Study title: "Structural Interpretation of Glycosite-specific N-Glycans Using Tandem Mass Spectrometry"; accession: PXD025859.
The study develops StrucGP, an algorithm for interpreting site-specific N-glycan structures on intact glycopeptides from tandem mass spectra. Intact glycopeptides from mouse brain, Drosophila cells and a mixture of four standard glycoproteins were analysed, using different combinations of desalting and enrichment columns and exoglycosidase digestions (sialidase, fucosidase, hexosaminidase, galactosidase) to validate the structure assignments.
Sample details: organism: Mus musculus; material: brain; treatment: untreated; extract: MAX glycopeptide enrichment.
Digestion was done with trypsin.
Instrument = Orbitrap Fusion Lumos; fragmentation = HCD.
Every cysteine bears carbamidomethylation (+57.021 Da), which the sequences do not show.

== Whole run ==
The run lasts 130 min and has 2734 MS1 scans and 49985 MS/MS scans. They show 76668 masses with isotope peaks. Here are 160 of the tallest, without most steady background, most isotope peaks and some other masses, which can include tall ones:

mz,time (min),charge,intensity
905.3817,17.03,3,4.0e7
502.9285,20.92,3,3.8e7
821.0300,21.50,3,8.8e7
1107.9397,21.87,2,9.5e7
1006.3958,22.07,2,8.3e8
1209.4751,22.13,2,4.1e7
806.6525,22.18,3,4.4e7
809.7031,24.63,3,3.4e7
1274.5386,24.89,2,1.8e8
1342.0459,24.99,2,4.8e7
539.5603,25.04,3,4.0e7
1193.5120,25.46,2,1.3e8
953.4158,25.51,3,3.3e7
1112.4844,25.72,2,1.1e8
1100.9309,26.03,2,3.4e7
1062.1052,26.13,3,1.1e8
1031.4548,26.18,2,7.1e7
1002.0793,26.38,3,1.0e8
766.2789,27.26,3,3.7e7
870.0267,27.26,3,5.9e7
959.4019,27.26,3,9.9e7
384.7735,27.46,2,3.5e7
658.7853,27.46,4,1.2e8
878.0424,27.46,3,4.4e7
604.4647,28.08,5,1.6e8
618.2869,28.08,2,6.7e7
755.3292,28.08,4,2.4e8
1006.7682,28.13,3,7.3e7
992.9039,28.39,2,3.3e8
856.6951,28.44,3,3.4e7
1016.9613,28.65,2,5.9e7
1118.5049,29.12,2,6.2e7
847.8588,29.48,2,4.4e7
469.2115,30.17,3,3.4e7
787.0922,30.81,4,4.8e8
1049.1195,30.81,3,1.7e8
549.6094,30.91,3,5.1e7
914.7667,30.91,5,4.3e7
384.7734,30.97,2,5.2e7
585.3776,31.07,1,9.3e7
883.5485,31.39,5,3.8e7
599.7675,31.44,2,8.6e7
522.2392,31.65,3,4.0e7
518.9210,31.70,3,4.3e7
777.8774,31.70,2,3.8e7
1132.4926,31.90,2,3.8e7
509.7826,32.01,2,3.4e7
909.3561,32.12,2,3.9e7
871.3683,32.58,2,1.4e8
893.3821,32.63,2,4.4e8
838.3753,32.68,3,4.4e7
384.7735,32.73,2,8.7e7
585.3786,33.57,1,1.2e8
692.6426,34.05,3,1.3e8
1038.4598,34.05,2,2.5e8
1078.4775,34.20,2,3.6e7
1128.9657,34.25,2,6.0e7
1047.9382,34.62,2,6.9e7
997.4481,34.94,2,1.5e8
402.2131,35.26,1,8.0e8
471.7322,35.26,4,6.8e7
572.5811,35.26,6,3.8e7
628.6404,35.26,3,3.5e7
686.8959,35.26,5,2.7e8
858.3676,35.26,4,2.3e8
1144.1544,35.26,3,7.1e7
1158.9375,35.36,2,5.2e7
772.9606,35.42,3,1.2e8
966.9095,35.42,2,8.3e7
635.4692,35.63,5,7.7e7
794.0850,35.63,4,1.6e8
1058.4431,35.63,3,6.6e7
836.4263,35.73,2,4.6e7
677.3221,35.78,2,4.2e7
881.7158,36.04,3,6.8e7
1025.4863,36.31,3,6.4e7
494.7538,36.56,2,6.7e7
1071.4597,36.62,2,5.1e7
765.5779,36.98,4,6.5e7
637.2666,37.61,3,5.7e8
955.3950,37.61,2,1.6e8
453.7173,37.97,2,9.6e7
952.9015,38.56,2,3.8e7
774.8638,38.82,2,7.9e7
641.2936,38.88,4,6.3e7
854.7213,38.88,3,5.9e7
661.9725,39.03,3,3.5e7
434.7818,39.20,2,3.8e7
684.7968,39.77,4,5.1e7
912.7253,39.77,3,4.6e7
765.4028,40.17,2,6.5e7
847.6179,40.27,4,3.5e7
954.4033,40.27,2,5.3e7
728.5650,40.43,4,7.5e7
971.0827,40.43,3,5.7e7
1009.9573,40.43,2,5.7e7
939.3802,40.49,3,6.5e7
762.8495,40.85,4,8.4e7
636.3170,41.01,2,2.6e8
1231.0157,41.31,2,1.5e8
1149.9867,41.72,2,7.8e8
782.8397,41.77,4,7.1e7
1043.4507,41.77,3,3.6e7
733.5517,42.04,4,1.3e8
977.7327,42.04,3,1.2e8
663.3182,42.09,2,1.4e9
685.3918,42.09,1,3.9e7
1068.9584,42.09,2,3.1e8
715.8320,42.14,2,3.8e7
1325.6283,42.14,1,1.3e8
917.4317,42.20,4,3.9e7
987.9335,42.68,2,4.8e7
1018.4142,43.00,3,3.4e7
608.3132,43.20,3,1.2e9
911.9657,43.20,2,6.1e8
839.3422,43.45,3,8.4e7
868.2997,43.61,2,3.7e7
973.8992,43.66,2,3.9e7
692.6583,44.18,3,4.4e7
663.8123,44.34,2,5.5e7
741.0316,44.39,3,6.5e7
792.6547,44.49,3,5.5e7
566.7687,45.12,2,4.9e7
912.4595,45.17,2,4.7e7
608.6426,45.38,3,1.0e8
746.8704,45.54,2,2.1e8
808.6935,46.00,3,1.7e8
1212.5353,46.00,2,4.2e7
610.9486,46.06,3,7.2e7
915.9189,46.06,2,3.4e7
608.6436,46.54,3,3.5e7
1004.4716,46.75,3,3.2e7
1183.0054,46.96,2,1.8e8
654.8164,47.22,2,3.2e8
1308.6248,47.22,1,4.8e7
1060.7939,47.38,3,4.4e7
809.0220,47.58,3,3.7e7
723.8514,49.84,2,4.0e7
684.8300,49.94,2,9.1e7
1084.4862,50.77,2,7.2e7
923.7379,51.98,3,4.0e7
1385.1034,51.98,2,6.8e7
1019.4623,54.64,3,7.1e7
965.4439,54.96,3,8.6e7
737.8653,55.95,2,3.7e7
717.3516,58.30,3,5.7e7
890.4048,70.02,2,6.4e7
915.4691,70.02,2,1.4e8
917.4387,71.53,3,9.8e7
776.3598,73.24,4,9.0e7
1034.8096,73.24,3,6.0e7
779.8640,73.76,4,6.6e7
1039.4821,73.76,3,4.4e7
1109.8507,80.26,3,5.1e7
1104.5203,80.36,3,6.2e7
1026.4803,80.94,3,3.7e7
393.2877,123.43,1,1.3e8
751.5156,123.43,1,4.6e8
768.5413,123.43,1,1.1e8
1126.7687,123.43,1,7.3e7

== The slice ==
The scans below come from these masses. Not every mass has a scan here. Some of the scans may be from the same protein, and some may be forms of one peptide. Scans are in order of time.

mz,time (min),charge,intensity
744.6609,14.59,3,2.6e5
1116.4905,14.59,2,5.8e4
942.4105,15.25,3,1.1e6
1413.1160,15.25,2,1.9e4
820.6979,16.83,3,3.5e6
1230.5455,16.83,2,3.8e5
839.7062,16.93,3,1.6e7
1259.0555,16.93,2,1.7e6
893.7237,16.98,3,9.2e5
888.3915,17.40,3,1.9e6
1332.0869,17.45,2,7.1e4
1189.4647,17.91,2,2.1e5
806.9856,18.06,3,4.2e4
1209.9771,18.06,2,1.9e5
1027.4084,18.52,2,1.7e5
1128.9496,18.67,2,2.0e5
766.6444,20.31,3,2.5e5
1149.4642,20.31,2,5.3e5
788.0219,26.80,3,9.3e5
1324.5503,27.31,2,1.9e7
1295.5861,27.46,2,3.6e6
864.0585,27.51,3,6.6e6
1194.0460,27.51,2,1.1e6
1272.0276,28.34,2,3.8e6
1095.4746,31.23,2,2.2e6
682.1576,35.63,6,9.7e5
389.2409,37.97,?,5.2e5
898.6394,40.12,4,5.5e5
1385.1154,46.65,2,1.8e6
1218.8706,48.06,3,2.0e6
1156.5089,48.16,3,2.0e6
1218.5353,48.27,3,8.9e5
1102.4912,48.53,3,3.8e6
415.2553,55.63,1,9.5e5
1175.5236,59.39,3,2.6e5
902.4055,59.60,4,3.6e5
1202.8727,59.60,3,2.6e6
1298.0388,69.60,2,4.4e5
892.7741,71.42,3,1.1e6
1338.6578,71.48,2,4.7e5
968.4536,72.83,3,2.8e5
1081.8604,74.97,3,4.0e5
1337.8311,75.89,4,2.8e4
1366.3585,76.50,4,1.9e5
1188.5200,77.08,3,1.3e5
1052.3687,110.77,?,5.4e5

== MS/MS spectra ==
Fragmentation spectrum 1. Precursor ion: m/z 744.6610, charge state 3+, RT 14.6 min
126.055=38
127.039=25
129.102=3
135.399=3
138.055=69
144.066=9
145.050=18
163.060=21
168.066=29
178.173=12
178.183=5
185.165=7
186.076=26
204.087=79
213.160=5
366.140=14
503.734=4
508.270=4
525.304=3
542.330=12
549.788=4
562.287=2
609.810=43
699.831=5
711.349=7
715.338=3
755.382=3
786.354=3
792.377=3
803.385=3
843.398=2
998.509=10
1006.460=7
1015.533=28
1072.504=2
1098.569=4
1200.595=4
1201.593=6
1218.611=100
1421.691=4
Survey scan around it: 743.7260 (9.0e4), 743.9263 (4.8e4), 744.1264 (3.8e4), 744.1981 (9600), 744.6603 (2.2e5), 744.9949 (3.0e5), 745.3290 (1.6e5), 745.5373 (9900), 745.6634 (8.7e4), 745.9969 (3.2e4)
Suggested sequence: VIYQNHN(+1216.42)K, probability 0.90
Source protein: Neural cell adhesion molecule L1 (L1cam, P11627)
Fragment matches:
mz,ion
129.102,y1-H2O
138.055,oxonium HexNAc fragment
144.066,oxonium HexNAc fragment
168.066,oxonium HexNAc-2H2O
185.165,a2
186.076,oxonium HexNAc-H2O
204.087,oxonium HexNAc
213.160,b2
366.140,oxonium HexHexNAc
508.270,Y0++
609.810,Y1++
711.349,Y2++
755.382,b6
786.354,y6-NH3
792.377,Y3++
803.385,y6
1015.533,Y0
1218.611,Y1
1421.691,Y2

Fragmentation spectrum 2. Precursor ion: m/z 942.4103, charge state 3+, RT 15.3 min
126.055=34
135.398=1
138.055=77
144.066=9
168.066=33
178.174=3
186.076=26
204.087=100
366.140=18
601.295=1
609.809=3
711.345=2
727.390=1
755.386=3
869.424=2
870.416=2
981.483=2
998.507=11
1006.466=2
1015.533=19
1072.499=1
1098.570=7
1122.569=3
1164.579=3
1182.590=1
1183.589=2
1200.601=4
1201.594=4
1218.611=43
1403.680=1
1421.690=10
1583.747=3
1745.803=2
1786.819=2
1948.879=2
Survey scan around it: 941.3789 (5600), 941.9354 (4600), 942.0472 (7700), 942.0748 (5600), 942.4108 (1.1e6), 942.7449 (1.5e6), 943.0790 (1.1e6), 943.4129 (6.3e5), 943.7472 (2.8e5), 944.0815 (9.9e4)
Suggested sequence: VIYQNHNK plus an N-glycan near 1810 Da; its composition is open, probability 0.90
Source protein: Neural cell adhesion molecule L1 (L1cam, P11627)
Fragment matches:
mz,ion
138.055,oxonium HexNAc fragment
144.066,oxonium HexNAc fragment
168.066,oxonium HexNAc-2H2O
186.076,oxonium HexNAc-H2O
204.087,oxonium HexNAc
366.140,oxonium HexHexNAc
601.295,b5-NH3
609.809,Y1++
711.345,Y2++
727.390,a6
755.386,b6
869.424,b7
1015.533,Y0
1218.611,Y1
1421.690,Y2
1583.747,Y3
1745.803,Y4

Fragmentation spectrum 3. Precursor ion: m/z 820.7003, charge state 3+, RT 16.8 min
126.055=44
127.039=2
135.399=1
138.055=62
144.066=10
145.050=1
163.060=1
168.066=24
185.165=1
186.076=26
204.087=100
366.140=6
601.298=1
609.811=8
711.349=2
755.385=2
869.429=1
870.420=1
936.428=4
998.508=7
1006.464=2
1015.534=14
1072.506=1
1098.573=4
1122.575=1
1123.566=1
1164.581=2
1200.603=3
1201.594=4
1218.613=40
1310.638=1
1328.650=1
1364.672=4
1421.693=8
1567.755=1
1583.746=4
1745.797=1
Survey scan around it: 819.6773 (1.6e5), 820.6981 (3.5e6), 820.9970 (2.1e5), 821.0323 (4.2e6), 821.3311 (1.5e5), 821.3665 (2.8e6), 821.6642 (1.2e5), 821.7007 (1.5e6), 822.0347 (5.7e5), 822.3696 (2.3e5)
Suggested sequence: VIYQNHNK plus an N-glycan near 1445 Da; its composition is open, probability 0.90
Source protein: Neural cell adhesion molecule L1 (L1cam, P11627)
Fragment matches:
mz,ion
138.055,oxonium HexNAc fragment
144.066,oxonium HexNAc fragment
168.066,oxonium HexNAc-2H2O
185.165,a2
186.076,oxonium HexNAc-H2O
204.087,oxonium HexNAc
366.140,oxonium HexHexNAc
601.298,b5-NH3
609.811,Y1++
711.349,Y2++
755.385,b6
869.429,b7
1015.534,Y0
1218.613,Y1
1364.672,Y1+Fuc
1421.693,Y2
1567.755,Y2+Fuc
1583.746,Y3
1745.797,Y4

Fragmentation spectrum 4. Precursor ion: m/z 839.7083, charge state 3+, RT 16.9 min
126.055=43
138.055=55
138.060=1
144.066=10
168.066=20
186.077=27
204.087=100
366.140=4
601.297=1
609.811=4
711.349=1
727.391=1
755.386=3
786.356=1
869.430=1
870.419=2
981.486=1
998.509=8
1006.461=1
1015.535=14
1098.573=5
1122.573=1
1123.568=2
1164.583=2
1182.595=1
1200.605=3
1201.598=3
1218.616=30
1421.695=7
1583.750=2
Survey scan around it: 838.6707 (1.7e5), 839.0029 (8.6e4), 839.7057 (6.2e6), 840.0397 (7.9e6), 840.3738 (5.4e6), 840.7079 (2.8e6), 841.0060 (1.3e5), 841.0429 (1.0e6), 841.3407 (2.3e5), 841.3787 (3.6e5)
Suggested sequence: VIYQNHNK carrying about 1502 Da of N-glycan of unsettled composition, probability 0.90
Source protein: Neural cell adhesion molecule L1 (L1cam, P11627)
Fragment matches:
mz,ion
138.055,oxonium HexNAc fragment
144.066,oxonium HexNAc fragment
168.066,oxonium HexNAc-2H2O
186.077,oxonium HexNAc-H2O
204.087,oxonium HexNAc
366.140,oxonium HexHexNAc
601.297,b5-NH3
609.811,Y1++
711.349,Y2++
727.391,a6
755.386,b6
786.356,y6-NH3
869.430,b7
1015.535,Y0
1218.616,Y1
1421.695,Y2
1583.750,Y3

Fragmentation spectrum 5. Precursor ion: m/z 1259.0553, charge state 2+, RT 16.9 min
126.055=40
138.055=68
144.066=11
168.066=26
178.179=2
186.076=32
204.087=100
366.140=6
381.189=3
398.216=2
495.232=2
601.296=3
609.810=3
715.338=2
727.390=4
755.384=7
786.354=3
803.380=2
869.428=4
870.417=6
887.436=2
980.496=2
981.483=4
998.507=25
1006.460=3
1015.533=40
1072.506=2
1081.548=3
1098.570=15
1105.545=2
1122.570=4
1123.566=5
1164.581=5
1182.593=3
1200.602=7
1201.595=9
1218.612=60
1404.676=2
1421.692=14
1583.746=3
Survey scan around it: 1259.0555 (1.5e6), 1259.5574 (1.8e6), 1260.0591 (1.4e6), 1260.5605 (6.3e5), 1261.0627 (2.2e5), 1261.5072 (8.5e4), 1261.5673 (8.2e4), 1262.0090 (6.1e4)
Suggested sequence: VIYQNHN(+1501.56)K, probability 0.90
Source protein: Neural cell adhesion molecule L1 (L1cam, P11627)
Fragment matches:
mz,ion
138.055,oxonium HexNAc fragment
144.066,oxonium HexNAc fragment
168.066,oxonium HexNAc-2H2O
186.076,oxonium HexNAc-H2O
204.087,oxonium HexNAc
366.140,oxonium HexHexNAc
381.189,y3-NH3
398.216,y3
495.232,y4-NH3
601.296,b5-NH3
609.810,Y1++
727.390,a6
755.384,b6
786.354,y6-NH3
803.380,y6
869.428,b7
1015.533,Y0
1218.612,Y1
1421.692,Y2
1583.746,Y3

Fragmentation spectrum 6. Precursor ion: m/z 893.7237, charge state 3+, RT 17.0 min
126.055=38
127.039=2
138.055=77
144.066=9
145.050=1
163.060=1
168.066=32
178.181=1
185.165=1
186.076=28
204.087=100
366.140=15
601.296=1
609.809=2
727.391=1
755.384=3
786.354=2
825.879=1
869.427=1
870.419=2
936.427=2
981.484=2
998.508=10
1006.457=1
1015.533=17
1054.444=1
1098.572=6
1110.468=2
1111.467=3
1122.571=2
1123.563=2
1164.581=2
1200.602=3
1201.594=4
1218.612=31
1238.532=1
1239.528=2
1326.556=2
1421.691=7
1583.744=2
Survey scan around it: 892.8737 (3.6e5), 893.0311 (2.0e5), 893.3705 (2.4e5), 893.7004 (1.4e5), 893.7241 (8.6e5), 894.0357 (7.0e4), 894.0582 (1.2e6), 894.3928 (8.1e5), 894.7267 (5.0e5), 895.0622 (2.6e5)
Suggested sequence: VIYQNHN(+1663.61)K, probability 0.90
Source protein: Neural cell adhesion molecule L1 (L1cam, P11627)
Fragment matches:
mz,ion
138.055,oxonium HexNAc fragment
144.066,oxonium HexNAc fragment
168.066,oxonium HexNAc-2H2O
185.165,a2
186.076,oxonium HexNAc-H2O
204.087,oxonium HexNAc
366.140,oxonium HexHexNAc
601.296,b5-NH3
609.809,Y1++
727.391,a6
755.384,b6
786.354,y6-NH3
869.427,b7
1015.533,Y0
1218.612,Y1
1421.691,Y2
1583.744,Y3

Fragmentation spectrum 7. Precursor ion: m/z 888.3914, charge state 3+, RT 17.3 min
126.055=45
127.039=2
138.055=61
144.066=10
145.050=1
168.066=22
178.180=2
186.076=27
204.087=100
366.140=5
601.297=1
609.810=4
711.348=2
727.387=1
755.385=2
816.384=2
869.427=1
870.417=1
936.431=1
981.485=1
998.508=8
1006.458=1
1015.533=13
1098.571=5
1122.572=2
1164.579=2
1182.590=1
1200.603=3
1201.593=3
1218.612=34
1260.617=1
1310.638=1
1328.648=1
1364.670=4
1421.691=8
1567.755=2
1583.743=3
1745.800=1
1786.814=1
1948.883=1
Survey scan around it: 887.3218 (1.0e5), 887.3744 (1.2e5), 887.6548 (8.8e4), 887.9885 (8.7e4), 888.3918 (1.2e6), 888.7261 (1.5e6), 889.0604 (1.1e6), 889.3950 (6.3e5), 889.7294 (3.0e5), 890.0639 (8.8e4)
Suggested sequence: VIYQNHN(+1647.61)K, probability 0.90
Source protein: Neural cell adhesion molecule L1 (L1cam, P11627)
Fragment matches:
mz,ion
138.055,oxonium HexNAc fragment
144.066,oxonium HexNAc fragment
168.066,oxonium HexNAc-2H2O
186.076,oxonium HexNAc-H2O
204.087,oxonium HexNAc
366.140,oxonium HexHexNAc
601.297,b5-NH3
609.810,Y1++
711.348,Y2++
727.387,a6
755.385,b6
869.427,b7
1015.533,Y0
1218.612,Y1
1364.670,Y1+Fuc
1421.691,Y2
1567.755,Y2+Fuc
1583.743,Y3
1745.800,Y4

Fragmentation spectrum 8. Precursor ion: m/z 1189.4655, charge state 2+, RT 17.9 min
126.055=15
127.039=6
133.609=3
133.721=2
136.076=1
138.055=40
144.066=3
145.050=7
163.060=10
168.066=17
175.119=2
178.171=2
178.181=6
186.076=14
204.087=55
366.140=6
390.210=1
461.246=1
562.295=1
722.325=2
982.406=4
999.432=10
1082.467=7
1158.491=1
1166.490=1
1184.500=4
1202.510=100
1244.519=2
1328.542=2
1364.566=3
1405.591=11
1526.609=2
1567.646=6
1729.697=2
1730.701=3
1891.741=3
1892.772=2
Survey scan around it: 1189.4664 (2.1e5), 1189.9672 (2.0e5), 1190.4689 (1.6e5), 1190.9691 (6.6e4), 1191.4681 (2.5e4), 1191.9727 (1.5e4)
Suggested sequence: YNCTATNR carrying about 1378 Da of N-glycan of unsettled composition, probability 0.90
Source protein: Neural cell adhesion molecule 2 (Ncam2, O35136)
Fragment matches:
mz,ion
136.076,Imm-Y
138.055,oxonium HexNAc fragment
144.066,oxonium HexNAc fragment
168.066,oxonium HexNAc-2H2O
175.119,y1
186.076,oxonium HexNAc-H2O
204.087,oxonium HexNAc
366.140,oxonium HexHexNAc
390.210,y3
461.246,y4
562.295,y5
722.325,y6
999.432,Y0
1202.510,Y1
1405.591,Y2
1567.646,Y3
1729.697,Y4
1730.701,Y4 13C
1891.741,Y5

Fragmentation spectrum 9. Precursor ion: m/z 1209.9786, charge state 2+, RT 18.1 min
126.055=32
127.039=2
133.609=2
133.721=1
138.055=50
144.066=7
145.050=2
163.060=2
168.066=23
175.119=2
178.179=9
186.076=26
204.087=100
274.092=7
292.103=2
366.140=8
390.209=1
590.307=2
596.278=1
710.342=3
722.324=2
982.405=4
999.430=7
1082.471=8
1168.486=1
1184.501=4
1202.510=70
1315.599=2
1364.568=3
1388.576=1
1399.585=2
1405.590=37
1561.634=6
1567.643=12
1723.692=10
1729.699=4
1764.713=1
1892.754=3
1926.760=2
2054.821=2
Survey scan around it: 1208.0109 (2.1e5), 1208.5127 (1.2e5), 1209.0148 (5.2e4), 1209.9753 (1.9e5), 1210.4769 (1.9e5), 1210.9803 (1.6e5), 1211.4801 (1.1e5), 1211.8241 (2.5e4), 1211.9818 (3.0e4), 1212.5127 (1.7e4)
Suggested sequence: YNCTATNR plus an N-glycan near 1420 Da; its composition is open, probability 0.90
Source protein: Neural cell adhesion molecule 2 (Ncam2, O35136)
Fragment matches:
mz,ion
138.055,oxonium HexNAc fragment
144.066,oxonium HexNAc fragment
168.066,oxonium HexNAc-2H2O
175.119,y1
186.076,oxonium HexNAc-H2O
204.087,oxonium HexNAc
366.140,oxonium HexHexNAc
390.209,y3
722.324,y6
999.430,Y0
1202.510,Y1
1405.590,Y2
1567.643,Y3
1729.699,Y4

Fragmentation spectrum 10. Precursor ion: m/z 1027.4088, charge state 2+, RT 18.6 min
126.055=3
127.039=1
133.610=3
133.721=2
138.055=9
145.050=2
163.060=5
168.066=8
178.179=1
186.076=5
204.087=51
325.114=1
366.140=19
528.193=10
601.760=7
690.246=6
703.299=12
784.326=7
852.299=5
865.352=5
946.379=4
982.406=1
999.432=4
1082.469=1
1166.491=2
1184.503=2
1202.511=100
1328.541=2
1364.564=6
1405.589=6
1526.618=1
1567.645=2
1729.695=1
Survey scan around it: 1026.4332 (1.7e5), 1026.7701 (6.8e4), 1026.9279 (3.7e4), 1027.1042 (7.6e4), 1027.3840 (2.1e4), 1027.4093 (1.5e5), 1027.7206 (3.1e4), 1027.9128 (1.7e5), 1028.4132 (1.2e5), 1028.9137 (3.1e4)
Suggested sequence: no reliable match

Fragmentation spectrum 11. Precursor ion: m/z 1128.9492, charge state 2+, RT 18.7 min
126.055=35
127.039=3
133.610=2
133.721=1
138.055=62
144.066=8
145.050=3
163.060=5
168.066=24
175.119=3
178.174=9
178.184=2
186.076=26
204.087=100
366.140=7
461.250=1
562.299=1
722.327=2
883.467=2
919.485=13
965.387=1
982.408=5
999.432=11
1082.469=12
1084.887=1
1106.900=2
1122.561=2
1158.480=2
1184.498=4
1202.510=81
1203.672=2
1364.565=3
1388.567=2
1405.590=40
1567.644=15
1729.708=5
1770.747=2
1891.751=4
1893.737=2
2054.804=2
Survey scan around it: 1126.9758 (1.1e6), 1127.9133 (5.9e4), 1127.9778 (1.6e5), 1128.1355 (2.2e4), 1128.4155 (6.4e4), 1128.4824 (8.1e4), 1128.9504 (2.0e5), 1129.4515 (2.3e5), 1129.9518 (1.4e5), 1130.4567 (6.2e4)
Suggested sequence: YN(+1257.45)CTATNR, probability 0.90
Source protein: Neural cell adhesion molecule 2 (Ncam2, O35136)
Fragment matches:
mz,ion
138.055,oxonium HexNAc fragment
144.066,oxonium HexNAc fragment
168.066,oxonium HexNAc-2H2O
175.119,y1
186.076,oxonium HexNAc-H2O
204.087,oxonium HexNAc
366.140,oxonium HexHexNAc
461.250,y4
562.299,y5
722.327,y6
999.432,Y0
1202.510,Y1
1405.590,Y2
1567.644,Y3
1729.708,Y4
1891.751,Y5

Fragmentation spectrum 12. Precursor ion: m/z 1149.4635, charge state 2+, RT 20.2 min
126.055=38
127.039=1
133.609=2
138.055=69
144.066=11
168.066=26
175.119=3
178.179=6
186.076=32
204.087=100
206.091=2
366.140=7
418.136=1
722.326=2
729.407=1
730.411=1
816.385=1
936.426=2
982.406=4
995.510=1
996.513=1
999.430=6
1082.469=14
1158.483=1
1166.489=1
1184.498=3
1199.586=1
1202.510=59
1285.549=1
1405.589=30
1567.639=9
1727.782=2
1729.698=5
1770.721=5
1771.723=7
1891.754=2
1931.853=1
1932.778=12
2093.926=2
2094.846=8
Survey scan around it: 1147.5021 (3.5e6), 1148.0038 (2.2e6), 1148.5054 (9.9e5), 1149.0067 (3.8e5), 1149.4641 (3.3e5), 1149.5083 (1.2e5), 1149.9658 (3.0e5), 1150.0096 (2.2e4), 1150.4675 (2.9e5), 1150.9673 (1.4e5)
Suggested sequence: YN(+1298.48)CTATNR, probability 0.90
Source protein: Neural cell adhesion molecule 2 (Ncam2, O35136)
Fragment matches:
mz,ion
138.055,oxonium HexNAc fragment
144.066,oxonium HexNAc fragment
168.066,oxonium HexNAc-2H2O
175.119,y1
186.076,oxonium HexNAc-H2O
204.087,oxonium HexNAc
366.140,oxonium HexHexNAc
722.326,y6
999.430,Y0
1202.510,Y1
1405.589,Y2
1567.639,Y3
1729.698,Y4
1891.754,Y5

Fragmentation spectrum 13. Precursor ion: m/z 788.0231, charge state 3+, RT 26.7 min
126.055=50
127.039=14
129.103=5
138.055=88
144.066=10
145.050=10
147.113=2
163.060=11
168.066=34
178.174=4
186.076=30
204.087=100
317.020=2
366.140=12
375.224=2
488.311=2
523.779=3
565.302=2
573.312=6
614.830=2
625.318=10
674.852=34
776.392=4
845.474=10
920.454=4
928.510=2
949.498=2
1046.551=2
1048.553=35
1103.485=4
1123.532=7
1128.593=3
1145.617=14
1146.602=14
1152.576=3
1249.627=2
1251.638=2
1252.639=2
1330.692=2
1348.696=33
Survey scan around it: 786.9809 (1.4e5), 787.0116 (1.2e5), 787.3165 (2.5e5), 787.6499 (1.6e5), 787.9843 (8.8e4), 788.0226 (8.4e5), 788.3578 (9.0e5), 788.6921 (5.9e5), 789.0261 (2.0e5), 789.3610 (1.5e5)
Suggested sequence: VPGN(+1216.42)QTSTTLK, probability 0.90
Source protein: Neural cell adhesion molecule L1 (L1cam, P11627)
Fragment matches:
mz,ion
129.103,y1-H2O
138.055,oxonium HexNAc fragment
144.066,oxonium HexNAc fragment
147.113,y1
168.066,oxonium HexNAc-2H2O
186.076,oxonium HexNAc-H2O
204.087,oxonium HexNAc
366.140,oxonium HexHexNAc
523.779,y10++
573.312,Y0++
674.852,Y1++
776.392,Y2++
949.498,y9
1046.551,y10
1145.617,Y0
1348.696,Y1

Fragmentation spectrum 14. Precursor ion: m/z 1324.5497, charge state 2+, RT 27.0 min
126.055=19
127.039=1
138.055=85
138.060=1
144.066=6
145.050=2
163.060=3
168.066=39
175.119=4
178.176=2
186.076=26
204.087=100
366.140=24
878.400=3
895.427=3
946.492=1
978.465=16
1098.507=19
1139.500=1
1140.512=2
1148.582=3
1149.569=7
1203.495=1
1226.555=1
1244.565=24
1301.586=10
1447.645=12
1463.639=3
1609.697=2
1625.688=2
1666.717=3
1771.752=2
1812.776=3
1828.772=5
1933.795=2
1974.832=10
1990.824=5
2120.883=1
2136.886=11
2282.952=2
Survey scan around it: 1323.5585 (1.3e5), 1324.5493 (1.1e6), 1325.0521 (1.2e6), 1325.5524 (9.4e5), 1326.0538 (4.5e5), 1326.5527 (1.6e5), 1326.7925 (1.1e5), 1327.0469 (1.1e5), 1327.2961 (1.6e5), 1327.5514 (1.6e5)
Suggested sequence: no confident match

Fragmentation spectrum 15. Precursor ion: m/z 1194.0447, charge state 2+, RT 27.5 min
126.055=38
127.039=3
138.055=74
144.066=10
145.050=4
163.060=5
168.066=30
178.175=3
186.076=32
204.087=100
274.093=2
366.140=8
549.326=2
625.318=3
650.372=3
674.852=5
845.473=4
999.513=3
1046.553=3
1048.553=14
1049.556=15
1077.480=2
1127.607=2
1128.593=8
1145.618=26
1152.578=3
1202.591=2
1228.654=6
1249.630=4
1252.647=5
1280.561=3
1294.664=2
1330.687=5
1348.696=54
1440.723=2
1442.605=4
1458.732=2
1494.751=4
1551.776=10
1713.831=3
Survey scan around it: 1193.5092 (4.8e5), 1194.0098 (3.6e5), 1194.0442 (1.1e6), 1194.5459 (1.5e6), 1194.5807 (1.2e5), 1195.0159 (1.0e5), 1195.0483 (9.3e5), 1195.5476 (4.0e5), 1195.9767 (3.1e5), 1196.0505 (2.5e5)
Suggested sequence: VPGN(+1241.45)QTSTTLK, probability 0.90
Source protein: Neural cell adhesion molecule L1 (L1cam, P11627)
Fragment matches:
mz,ion
138.055,oxonium HexNAc fragment
144.066,oxonium HexNAc fragment
168.066,oxonium HexNAc-2H2O
186.076,oxonium HexNAc-H2O
204.087,oxonium HexNAc
366.140,oxonium HexHexNAc
549.326,y5
650.372,y6
674.852,Y1++
999.513,b10
1046.553,y10
1145.618,Y0
1348.696,Y1
1494.751,Y1+Fuc
1551.776,Y2
1713.831,Y3

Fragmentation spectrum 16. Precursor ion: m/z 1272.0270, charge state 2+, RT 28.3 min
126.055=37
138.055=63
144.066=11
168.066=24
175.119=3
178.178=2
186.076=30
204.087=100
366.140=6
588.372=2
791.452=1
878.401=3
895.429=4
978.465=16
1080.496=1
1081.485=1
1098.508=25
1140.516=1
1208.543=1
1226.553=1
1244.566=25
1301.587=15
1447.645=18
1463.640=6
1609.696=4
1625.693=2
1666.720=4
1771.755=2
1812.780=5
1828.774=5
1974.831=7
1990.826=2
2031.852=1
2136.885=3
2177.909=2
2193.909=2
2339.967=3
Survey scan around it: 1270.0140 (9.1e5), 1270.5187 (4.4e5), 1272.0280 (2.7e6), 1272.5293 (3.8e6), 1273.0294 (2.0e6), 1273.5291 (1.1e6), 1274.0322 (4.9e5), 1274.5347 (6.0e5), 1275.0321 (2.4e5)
Suggested sequence: unidentified

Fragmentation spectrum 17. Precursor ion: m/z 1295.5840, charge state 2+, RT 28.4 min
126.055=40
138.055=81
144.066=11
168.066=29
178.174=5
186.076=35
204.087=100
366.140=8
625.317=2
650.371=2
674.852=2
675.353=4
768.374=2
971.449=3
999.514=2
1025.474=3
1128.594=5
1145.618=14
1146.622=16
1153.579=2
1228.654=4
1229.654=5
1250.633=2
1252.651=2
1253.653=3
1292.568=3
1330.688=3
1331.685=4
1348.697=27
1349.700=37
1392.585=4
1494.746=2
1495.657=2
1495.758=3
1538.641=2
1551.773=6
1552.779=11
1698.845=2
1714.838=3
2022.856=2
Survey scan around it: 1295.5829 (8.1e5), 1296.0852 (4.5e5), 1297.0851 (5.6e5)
Suggested sequence: VPGN(+1444.53)QTSTTLK, probability 0.90
Source protein: Neural cell adhesion molecule L1 (L1cam, P11627)
Fragment matches:
mz,ion
138.055,oxonium HexNAc fragment
144.066,oxonium HexNAc fragment
168.066,oxonium HexNAc-2H2O
186.076,oxonium HexNAc-H2O
204.087,oxonium HexNAc
366.140,oxonium HexHexNAc
650.371,y6
674.852,Y1++
999.514,b10
1145.618,Y0
1146.622,Y0 13C
1348.697,Y1
1349.700,Y1 13C
1494.746,Y1+Fuc
1495.758,Y1+Fuc 13C
1551.773,Y2
1552.779,Y2 13C

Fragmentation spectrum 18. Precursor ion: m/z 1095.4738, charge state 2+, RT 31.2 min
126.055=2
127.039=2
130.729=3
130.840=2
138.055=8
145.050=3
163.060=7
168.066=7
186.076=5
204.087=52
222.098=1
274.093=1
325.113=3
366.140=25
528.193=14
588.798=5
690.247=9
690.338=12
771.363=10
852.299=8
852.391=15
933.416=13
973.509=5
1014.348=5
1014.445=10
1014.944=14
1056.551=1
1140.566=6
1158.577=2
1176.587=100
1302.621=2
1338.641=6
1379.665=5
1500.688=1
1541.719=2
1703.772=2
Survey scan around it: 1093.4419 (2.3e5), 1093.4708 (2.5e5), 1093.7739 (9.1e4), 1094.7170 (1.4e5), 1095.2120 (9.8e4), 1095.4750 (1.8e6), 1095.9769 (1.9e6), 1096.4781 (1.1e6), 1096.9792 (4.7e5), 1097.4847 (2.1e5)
Suggested sequence: no confident match

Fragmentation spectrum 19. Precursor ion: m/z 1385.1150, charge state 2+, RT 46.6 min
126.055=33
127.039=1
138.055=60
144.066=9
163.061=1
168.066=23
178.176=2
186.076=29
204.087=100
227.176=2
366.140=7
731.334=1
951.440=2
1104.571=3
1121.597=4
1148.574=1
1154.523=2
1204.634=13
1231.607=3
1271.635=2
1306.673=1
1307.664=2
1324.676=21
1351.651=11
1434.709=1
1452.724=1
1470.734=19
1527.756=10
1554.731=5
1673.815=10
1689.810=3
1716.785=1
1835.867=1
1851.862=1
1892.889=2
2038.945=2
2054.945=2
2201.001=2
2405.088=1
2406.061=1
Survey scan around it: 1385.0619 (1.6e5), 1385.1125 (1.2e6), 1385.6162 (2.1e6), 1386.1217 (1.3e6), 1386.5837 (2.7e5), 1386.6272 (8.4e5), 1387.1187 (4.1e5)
Suggested sequence: no confident match

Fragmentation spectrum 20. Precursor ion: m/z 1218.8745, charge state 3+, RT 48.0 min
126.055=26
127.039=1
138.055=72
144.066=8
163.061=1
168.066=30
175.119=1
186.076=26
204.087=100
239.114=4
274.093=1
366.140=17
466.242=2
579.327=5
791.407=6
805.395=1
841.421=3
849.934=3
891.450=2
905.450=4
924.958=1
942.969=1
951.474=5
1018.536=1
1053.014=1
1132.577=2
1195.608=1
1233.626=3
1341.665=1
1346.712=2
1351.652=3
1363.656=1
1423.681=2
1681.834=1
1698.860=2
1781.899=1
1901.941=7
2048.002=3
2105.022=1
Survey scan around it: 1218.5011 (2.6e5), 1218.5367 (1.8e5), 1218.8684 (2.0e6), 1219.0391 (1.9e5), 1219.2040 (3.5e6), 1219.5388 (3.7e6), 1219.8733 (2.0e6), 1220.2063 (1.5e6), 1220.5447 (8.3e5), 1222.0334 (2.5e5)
Suggested sequence: THNLTNLNPDLQYR plus an N-glycan near 1956 Da; its composition is open, probability 0.90
Source protein: Neural cell adhesion molecule L1 (L1cam, P11627)
Fragment matches:
mz,ion
138.055,oxonium HexNAc fragment
144.066,oxonium HexNAc fragment
168.066,oxonium HexNAc-2H2O
175.119,y1
186.076,oxonium HexNAc-H2O
204.087,oxonium HexNAc
239.114,b2
366.140,oxonium HexHexNAc
466.242,b4
579.327,y4
791.407,y6
849.934,Y0++
905.450,y7
951.474,Y1++
1018.536,y8
1053.014,Y2++
1132.577,y9
1233.626,b11
1346.712,y11
1698.860,Y0
1901.941,Y1
2048.002,Y1+Fuc
2105.022,Y2

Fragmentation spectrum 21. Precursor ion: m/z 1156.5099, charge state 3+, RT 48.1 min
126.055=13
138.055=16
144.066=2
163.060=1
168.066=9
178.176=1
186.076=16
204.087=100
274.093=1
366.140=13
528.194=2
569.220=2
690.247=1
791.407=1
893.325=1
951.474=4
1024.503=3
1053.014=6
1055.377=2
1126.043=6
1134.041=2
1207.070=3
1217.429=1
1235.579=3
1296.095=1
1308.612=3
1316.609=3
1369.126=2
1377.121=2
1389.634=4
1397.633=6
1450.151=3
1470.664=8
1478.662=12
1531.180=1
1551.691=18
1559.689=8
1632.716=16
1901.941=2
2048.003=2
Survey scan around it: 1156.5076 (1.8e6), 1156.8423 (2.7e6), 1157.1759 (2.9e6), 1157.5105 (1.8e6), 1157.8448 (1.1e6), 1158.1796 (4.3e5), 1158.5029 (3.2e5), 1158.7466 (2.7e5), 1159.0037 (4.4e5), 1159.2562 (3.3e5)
Suggested sequence: no peptide assigned

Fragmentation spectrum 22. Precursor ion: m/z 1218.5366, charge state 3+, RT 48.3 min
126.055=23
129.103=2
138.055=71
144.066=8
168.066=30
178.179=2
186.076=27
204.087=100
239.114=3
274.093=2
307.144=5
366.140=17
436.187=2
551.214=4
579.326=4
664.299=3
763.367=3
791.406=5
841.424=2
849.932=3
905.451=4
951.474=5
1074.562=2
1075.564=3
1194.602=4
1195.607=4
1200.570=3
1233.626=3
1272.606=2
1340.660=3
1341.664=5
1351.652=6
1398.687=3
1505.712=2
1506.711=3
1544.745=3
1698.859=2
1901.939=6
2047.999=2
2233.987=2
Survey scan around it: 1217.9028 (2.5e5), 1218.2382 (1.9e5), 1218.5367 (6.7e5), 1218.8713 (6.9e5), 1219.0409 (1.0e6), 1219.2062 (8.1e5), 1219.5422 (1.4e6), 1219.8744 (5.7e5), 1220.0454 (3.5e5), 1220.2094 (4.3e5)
Suggested sequence: THNLTNLNPDLQYR, glycosylated (about 1955 Da of glycan, composition uncertain), probability 0.90
Source protein: Neural cell adhesion molecule L1 (L1cam, P11627)
Fragment matches:
mz,ion
138.055,oxonium HexNAc fragment
144.066,oxonium HexNAc fragment
168.066,oxonium HexNAc-2H2O
186.076,oxonium HexNAc-H2O
204.087,oxonium HexNAc
239.114,b2
274.093,oxonium NeuAc-H2O
366.140,oxonium HexHexNAc
579.326,y4
791.406,y6
849.932,Y0++
905.451,y7
951.474,Y1++
1233.626,b11
1698.859,Y0
1901.939,Y1

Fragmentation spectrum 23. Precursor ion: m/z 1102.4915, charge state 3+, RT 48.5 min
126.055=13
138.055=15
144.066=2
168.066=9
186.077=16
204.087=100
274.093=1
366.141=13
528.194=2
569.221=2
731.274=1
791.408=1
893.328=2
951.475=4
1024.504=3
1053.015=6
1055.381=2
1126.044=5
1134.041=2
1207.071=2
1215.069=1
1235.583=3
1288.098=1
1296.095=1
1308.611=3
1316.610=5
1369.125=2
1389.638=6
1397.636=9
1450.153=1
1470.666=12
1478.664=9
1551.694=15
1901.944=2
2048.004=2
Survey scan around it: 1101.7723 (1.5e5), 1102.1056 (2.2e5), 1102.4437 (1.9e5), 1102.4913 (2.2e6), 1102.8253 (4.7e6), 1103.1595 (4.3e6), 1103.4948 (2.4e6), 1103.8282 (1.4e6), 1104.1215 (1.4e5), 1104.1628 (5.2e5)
Suggested sequence: not identified

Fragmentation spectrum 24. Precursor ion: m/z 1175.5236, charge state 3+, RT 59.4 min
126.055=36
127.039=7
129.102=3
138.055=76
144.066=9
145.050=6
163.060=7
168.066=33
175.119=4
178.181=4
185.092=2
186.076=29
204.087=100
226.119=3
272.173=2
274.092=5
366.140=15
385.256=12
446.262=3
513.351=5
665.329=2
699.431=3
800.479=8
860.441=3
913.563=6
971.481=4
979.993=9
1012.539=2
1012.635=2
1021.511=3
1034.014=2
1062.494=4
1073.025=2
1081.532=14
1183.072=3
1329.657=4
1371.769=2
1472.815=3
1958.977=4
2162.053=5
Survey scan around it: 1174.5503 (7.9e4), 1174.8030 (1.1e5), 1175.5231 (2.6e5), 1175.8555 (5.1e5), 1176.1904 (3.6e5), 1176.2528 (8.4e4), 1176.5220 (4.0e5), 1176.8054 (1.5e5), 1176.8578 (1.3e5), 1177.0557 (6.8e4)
Suggested sequence: GEGNETNNMVITWKPLR carrying about 1566 Da of N-glycan of unsettled composition, probability 0.90
Source protein: Neural cell adhesion molecule L1 (L1cam, P11627)
Fragment matches:
mz,ion
138.055,oxonium HexNAc fragment
144.066,oxonium HexNAc fragment
168.066,oxonium HexNAc-2H2O
175.119,y1
186.076,oxonium HexNAc-H2O
204.087,oxonium HexNAc
366.140,oxonium HexHexNAc
385.256,y3
513.351,y4
699.431,y5
800.479,y6
913.563,y7
979.993,Y0++
1012.635,y8
1081.532,Y1++
1183.072,Y2++
1371.769,y11
1472.815,y12
1958.977,Y0
2162.053,Y1

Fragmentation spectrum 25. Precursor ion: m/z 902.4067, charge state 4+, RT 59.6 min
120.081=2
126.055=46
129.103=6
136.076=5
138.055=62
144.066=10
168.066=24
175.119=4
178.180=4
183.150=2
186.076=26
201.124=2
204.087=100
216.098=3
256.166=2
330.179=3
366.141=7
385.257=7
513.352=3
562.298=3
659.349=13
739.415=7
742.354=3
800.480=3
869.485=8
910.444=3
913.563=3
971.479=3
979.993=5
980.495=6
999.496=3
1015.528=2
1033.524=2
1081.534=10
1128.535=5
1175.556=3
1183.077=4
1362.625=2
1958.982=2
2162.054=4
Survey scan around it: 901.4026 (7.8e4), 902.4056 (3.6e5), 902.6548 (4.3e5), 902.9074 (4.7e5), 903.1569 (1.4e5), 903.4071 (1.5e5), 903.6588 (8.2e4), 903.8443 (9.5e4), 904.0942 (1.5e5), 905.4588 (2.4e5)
Suggested sequence: GEGN(+1647.61)ETNNMVITWKPLR, probability 0.90
Source protein: Neural cell adhesion molecule L1 (L1cam, P11627)
Fragment matches:
mz,ion
138.055,oxonium HexNAc fragment
144.066,oxonium HexNAc fragment
168.066,oxonium HexNAc-2H2O
175.119,y1
186.076,oxonium HexNAc-H2O
204.087,oxonium HexNAc
216.098,a3
366.141,oxonium HexHexNAc
385.257,y3
513.352,y4
800.480,y6
913.563,y7
979.993,Y0++
980.495,Y0++ 13C
1081.534,Y1++
1183.077,Y2++
1958.982,Y0
2162.054,Y1

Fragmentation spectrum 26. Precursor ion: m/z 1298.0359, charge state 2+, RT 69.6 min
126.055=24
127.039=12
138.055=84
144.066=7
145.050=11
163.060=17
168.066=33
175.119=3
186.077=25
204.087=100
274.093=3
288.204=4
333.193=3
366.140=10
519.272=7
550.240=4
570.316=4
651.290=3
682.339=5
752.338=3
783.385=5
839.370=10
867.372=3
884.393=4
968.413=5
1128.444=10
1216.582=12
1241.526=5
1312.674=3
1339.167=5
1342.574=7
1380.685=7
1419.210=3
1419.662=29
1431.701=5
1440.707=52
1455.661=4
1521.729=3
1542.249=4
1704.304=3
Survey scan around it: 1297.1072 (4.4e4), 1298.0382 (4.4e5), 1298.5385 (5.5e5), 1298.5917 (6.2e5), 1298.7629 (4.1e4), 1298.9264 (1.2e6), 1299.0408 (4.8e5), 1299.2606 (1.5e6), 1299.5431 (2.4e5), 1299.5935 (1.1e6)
Suggested sequence: GYN(+1378.48)VTYWWK, probability 0.90
Source protein: Neural cell adhesion molecule L1 (L1cam, P11627)
Fragment matches:
mz,ion
138.055,oxonium HexNAc fragment
144.066,oxonium HexNAc fragment
168.066,oxonium HexNAc-2H2O
186.077,oxonium HexNAc-H2O
204.087,oxonium HexNAc
333.193,y2
366.140,oxonium HexHexNAc
519.272,y3
682.339,y4
783.385,y5
867.372,b7-NH3
884.393,b7
1216.582,Y0
1419.662,Y1

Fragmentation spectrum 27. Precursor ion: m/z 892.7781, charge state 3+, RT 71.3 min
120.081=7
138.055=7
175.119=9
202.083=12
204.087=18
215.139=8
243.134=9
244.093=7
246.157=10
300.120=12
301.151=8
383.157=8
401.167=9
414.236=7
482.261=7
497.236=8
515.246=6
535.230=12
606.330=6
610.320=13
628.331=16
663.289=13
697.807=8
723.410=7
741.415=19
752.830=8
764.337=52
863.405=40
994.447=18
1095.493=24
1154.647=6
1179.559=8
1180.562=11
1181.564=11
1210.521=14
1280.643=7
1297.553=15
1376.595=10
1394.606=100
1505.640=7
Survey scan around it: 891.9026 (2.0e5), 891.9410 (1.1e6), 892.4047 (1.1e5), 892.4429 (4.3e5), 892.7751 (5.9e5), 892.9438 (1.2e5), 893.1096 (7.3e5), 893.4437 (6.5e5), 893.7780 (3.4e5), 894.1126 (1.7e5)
Suggested sequence: IEQGSLILSNVQPSDTMVTQCEAR, probability 0.99
Source protein: a variant or close relative of Neural cell adhesion molecule L1 (L1cam, P11627)
Fragment matches:
mz,ion
175.119,y1
202.083,internal SN
215.139,a2
243.134,b2
246.157,y2
300.120,internal PSD
301.151,internal SNV
401.167,internal PSDT
414.236,internal LSNV
497.236,b5-H2O
515.246,b5
535.230,y4
610.320,b6-H2O
628.331,b6
663.289,y5
697.807,y12++
723.410,b7-H2O
741.415,b7
752.830,y13-H2O++
764.337,y6
863.405,y7
994.447,y8
1095.493,y9
1154.647,b11
1210.521,y10
1297.553,y11
1376.595,y12-H2O
1394.606,y12
1505.640,y13-NH3

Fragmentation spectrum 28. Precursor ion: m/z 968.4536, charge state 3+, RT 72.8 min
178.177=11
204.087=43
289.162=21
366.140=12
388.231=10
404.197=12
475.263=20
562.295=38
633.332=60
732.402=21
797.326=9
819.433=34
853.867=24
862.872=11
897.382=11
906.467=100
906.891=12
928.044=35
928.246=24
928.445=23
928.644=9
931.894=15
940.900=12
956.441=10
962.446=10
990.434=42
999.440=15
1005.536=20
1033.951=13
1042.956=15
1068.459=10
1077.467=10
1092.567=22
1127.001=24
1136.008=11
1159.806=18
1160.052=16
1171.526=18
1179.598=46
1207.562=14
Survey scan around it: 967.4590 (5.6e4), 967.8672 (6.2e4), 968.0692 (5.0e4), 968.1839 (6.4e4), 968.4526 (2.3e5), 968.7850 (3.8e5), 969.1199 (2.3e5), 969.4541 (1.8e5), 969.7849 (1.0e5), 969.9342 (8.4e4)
Suggested sequence: MAMGVSALTHS(+79.97)PSSSSISSVSSVASSVGGR, probability 0.40 / MAMGVS(+79.97)ALTHSPSSSSISSVSSVASSVGGR, probability 0.10 / MAMGVSALTHSPS(+79.97)SSSISSVSSVASSVGGR, probability 0.10 / MAMGVSALTHSPSSS(+79.97)SISSVSSVASSVGGR, probability 0.10
These differ only in where the modification sits.
Source protein: CAP-Gly domain-containing linker protein 2 (Clip2, Q9Z0H8), if the peptide is right
Fragment matches for the first candidate:
mz,ion
289.162,y3
388.231,y4
475.263,y5
562.295,y6
633.332,y7
732.402,y8
797.326,b16-H2O++
819.433,y9
853.867,b17-H2O++
862.872,b17++
897.382,b18-H2O++
906.467,y10
940.900,b19-H2O++
962.446,precursor-H2O+++
990.434,b20-H2O++
999.440,b20++
1005.536,y11
1033.951,b21-H2O++
1042.956,b21++
1077.467,b22-H2O++
1092.567,y12
1127.001,b23-H2O++
1136.008,b23++
1171.526,b24++
1179.598,y13
1207.562,y25++

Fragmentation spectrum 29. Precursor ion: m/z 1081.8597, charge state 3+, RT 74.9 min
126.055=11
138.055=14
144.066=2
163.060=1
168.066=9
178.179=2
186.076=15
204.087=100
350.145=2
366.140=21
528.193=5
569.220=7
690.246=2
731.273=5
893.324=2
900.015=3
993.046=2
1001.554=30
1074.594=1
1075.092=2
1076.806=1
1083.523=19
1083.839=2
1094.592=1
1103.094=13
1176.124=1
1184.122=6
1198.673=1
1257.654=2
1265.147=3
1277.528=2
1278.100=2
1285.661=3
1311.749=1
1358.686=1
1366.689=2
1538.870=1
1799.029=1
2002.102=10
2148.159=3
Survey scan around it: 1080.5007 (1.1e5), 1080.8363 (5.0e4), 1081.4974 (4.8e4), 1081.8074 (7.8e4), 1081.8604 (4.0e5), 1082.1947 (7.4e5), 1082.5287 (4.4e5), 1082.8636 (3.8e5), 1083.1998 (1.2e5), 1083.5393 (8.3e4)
Suggested sequence: FAVLANNNLQILNIN(+1444.53)K, probability 0.90
Source protein: Neural cell adhesion molecule 2 (Ncam2, O35136)
Fragment matches:
mz,ion
138.055,oxonium HexNAc fragment
144.066,oxonium HexNAc fragment
168.066,oxonium HexNAc-2H2O
186.076,oxonium HexNAc-H2O
204.087,oxonium HexNAc
366.140,oxonium HexHexNAc
528.193,oxonium Hex2HexNAc
900.015,Y0++
1001.554,Y1++
1074.594,Y1+Fuc++
1075.092,Y1+Fuc++ 13C
1103.094,Y2++
1176.124,Y2+Fuc++
1184.122,Y3++
1198.673,b11
1265.147,Y4++
1311.749,b12
1538.870,b14
1799.029,Y0
2002.102,Y1
2148.159,Y1+Fuc

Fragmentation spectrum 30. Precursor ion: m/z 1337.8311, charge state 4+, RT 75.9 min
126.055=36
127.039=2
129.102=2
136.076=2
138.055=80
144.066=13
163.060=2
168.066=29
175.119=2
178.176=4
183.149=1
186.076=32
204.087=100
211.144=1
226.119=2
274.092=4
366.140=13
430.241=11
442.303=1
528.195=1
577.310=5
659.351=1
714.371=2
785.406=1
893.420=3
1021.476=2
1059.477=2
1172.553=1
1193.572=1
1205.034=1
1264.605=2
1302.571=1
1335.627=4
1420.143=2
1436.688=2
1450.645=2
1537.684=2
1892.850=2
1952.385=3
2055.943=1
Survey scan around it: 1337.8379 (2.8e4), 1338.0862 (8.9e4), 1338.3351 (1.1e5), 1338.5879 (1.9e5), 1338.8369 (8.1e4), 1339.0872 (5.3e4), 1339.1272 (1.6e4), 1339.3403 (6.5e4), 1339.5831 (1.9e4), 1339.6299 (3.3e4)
Suggested sequence: no confident match

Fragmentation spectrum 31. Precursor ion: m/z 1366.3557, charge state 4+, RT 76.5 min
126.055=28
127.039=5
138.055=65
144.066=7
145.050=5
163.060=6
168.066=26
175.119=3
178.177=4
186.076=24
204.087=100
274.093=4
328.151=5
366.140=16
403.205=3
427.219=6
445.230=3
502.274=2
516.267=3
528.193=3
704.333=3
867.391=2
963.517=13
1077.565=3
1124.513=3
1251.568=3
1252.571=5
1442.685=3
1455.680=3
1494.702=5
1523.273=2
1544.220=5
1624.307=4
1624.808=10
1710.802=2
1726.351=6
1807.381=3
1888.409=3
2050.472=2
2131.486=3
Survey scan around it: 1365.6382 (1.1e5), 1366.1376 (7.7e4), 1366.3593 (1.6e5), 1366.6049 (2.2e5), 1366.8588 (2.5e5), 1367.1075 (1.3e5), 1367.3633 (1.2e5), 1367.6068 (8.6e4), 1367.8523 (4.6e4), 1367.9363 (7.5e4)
Suggested sequence: no peptide assigned

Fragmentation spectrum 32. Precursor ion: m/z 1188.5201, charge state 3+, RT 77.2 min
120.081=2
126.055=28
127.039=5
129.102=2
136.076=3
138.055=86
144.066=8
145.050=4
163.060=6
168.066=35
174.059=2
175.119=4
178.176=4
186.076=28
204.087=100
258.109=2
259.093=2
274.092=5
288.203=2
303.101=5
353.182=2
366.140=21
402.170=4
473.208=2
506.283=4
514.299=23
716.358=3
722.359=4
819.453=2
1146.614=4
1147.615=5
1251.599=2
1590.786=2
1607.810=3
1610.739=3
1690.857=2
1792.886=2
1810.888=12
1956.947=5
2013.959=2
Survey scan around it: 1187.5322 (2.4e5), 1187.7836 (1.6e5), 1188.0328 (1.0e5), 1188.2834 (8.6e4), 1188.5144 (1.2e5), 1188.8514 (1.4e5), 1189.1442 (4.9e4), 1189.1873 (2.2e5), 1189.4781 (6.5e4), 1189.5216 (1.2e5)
Suggested sequence: EQLFFNLSDPELR plus an N-glycan near 1956 Da; its composition is open, probability 0.90
Source protein: Neural cell adhesion molecule L1 (L1cam, P11627)
Fragment matches:
mz,ion
120.081,Imm-F
138.055,oxonium HexNAc fragment
144.066,oxonium HexNAc fragment
168.066,oxonium HexNAc-2H2O
175.119,y1
186.076,oxonium HexNAc-H2O
204.087,oxonium HexNAc
258.109,b2
288.203,y2
353.182,b3-H2O
366.140,oxonium HexHexNAc
514.299,y4
716.358,y6
1607.810,Y0
1810.888,Y1
1956.947,Y1+Fuc
2013.959,Y2

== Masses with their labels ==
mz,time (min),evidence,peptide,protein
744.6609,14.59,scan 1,VIYQNHN(+1216.42)K,L1cam
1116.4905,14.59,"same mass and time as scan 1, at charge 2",VIYQNHN(+1216.42)K,L1cam
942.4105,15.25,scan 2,"VIYQNHNK with an N-glycan of about 1810 Da, composition not settled",L1cam
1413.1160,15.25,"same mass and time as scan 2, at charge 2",VIYQNHNK carrying about 1810 Da of N-glycan of unsettled composition,L1cam
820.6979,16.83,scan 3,"VIYQNHNK with an N-glycan of about 1445 Da, composition not settled",L1cam
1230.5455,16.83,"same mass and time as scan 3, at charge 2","VIYQNHNK with an N-glycan of about 1445 Da, composition not settled",L1cam
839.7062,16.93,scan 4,"VIYQNHNK, glycosylated (about 1502 Da of glycan, composition uncertain)",L1cam
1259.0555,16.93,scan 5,VIYQNHN(+1501.56)K,L1cam
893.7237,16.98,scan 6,VIYQNHN(+1663.61)K,L1cam
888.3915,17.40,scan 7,VIYQNHN(+1647.61)K,L1cam
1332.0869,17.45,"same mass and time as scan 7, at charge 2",VIYQNHN(+1647.61)K,L1cam
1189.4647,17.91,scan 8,"YNCTATNR, glycosylated (about 1378 Da of glycan, composition uncertain)",Ncam2
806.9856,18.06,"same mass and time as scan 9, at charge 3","YNCTATNR, glycosylated (about 1420 Da of glycan, composition uncertain)",Ncam2
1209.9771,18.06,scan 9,"YNCTATNR with an N-glycan of about 1420 Da, composition not settled",Ncam2
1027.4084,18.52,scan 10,unlabelled,-
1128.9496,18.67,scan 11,YN(+1257.45)CTATNR,Ncam2
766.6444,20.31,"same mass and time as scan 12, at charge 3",YN(+1298.48)CTATNR,Ncam2
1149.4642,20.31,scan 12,YN(+1298.48)CTATNR,Ncam2
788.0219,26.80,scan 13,VPGN(+1216.42)QTSTTLK,L1cam
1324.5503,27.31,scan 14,unlabelled,-
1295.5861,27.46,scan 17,VPGN(+1444.53)QTSTTLK,L1cam
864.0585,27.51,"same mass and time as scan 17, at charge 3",VPGN(+1444.53)QTSTTLK,L1cam
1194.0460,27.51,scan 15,VPGN(+1241.45)QTSTTLK,L1cam
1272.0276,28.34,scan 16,unlabelled,-
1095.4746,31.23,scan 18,unlabelled,-
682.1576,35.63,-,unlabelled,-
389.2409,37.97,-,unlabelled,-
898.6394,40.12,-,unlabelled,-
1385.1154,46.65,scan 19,unlabelled,-
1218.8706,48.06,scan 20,THNLTNLNPDLQYR carrying about 1956 Da of N-glycan of unsettled composition,L1cam
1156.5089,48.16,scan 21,unlabelled,-
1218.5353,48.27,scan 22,"THNLTNLNPDLQYR, glycosylated (about 1955 Da of glycan, composition uncertain)",L1cam
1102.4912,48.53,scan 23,unlabelled,-
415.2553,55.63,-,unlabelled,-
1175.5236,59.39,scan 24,"GEGNETNNMVITWKPLR with an N-glycan of about 1566 Da, composition not settled",L1cam
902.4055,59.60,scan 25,GEGN(+1647.61)ETNNMVITWKPLR,L1cam
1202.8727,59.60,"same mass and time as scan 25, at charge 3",GEGN(+1647.61)ETNNMVITWKPLR,L1cam
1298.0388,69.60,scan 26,GYN(+1378.48)VTYWWK,L1cam
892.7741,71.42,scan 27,IEQGSLILSNVQPSDTMVTQCEAR,a variant or close relative of L1cam
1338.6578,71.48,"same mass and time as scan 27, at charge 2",IEQGSLILSNVQPSDTMVTQCEAR,a variant or close relative of L1cam
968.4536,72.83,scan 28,MAMGVSALTHS(+79.97)PSSSSISSVSSVASSVGGR (only a guess),"Clip2, if the peptide is right"
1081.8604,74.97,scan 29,FAVLANNNLQILNIN(+1444.53)K,Ncam2
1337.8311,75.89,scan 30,unlabelled,-
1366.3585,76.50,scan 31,unlabelled,-
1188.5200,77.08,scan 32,"EQLFFNLSDPELR with an N-glycan of about 1956 Da, composition not settled",L1cam
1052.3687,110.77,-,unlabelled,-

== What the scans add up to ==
- Scans 1, 2, 3, 4, 5, 6, 7, 13, 15, 17, 20, 22, 24, 25, 26, 27 and 32: 7 peptides of Neural cell adhesion molecule L1 (L1cam, P11627) or of its close relatives.
- Scans 8, 9, 11, 12 and 29: 2 peptides of Neural cell adhesion molecule 2 (Ncam2, O35136). These scans cover residues 163-178 and 473-480 of its 837 residues.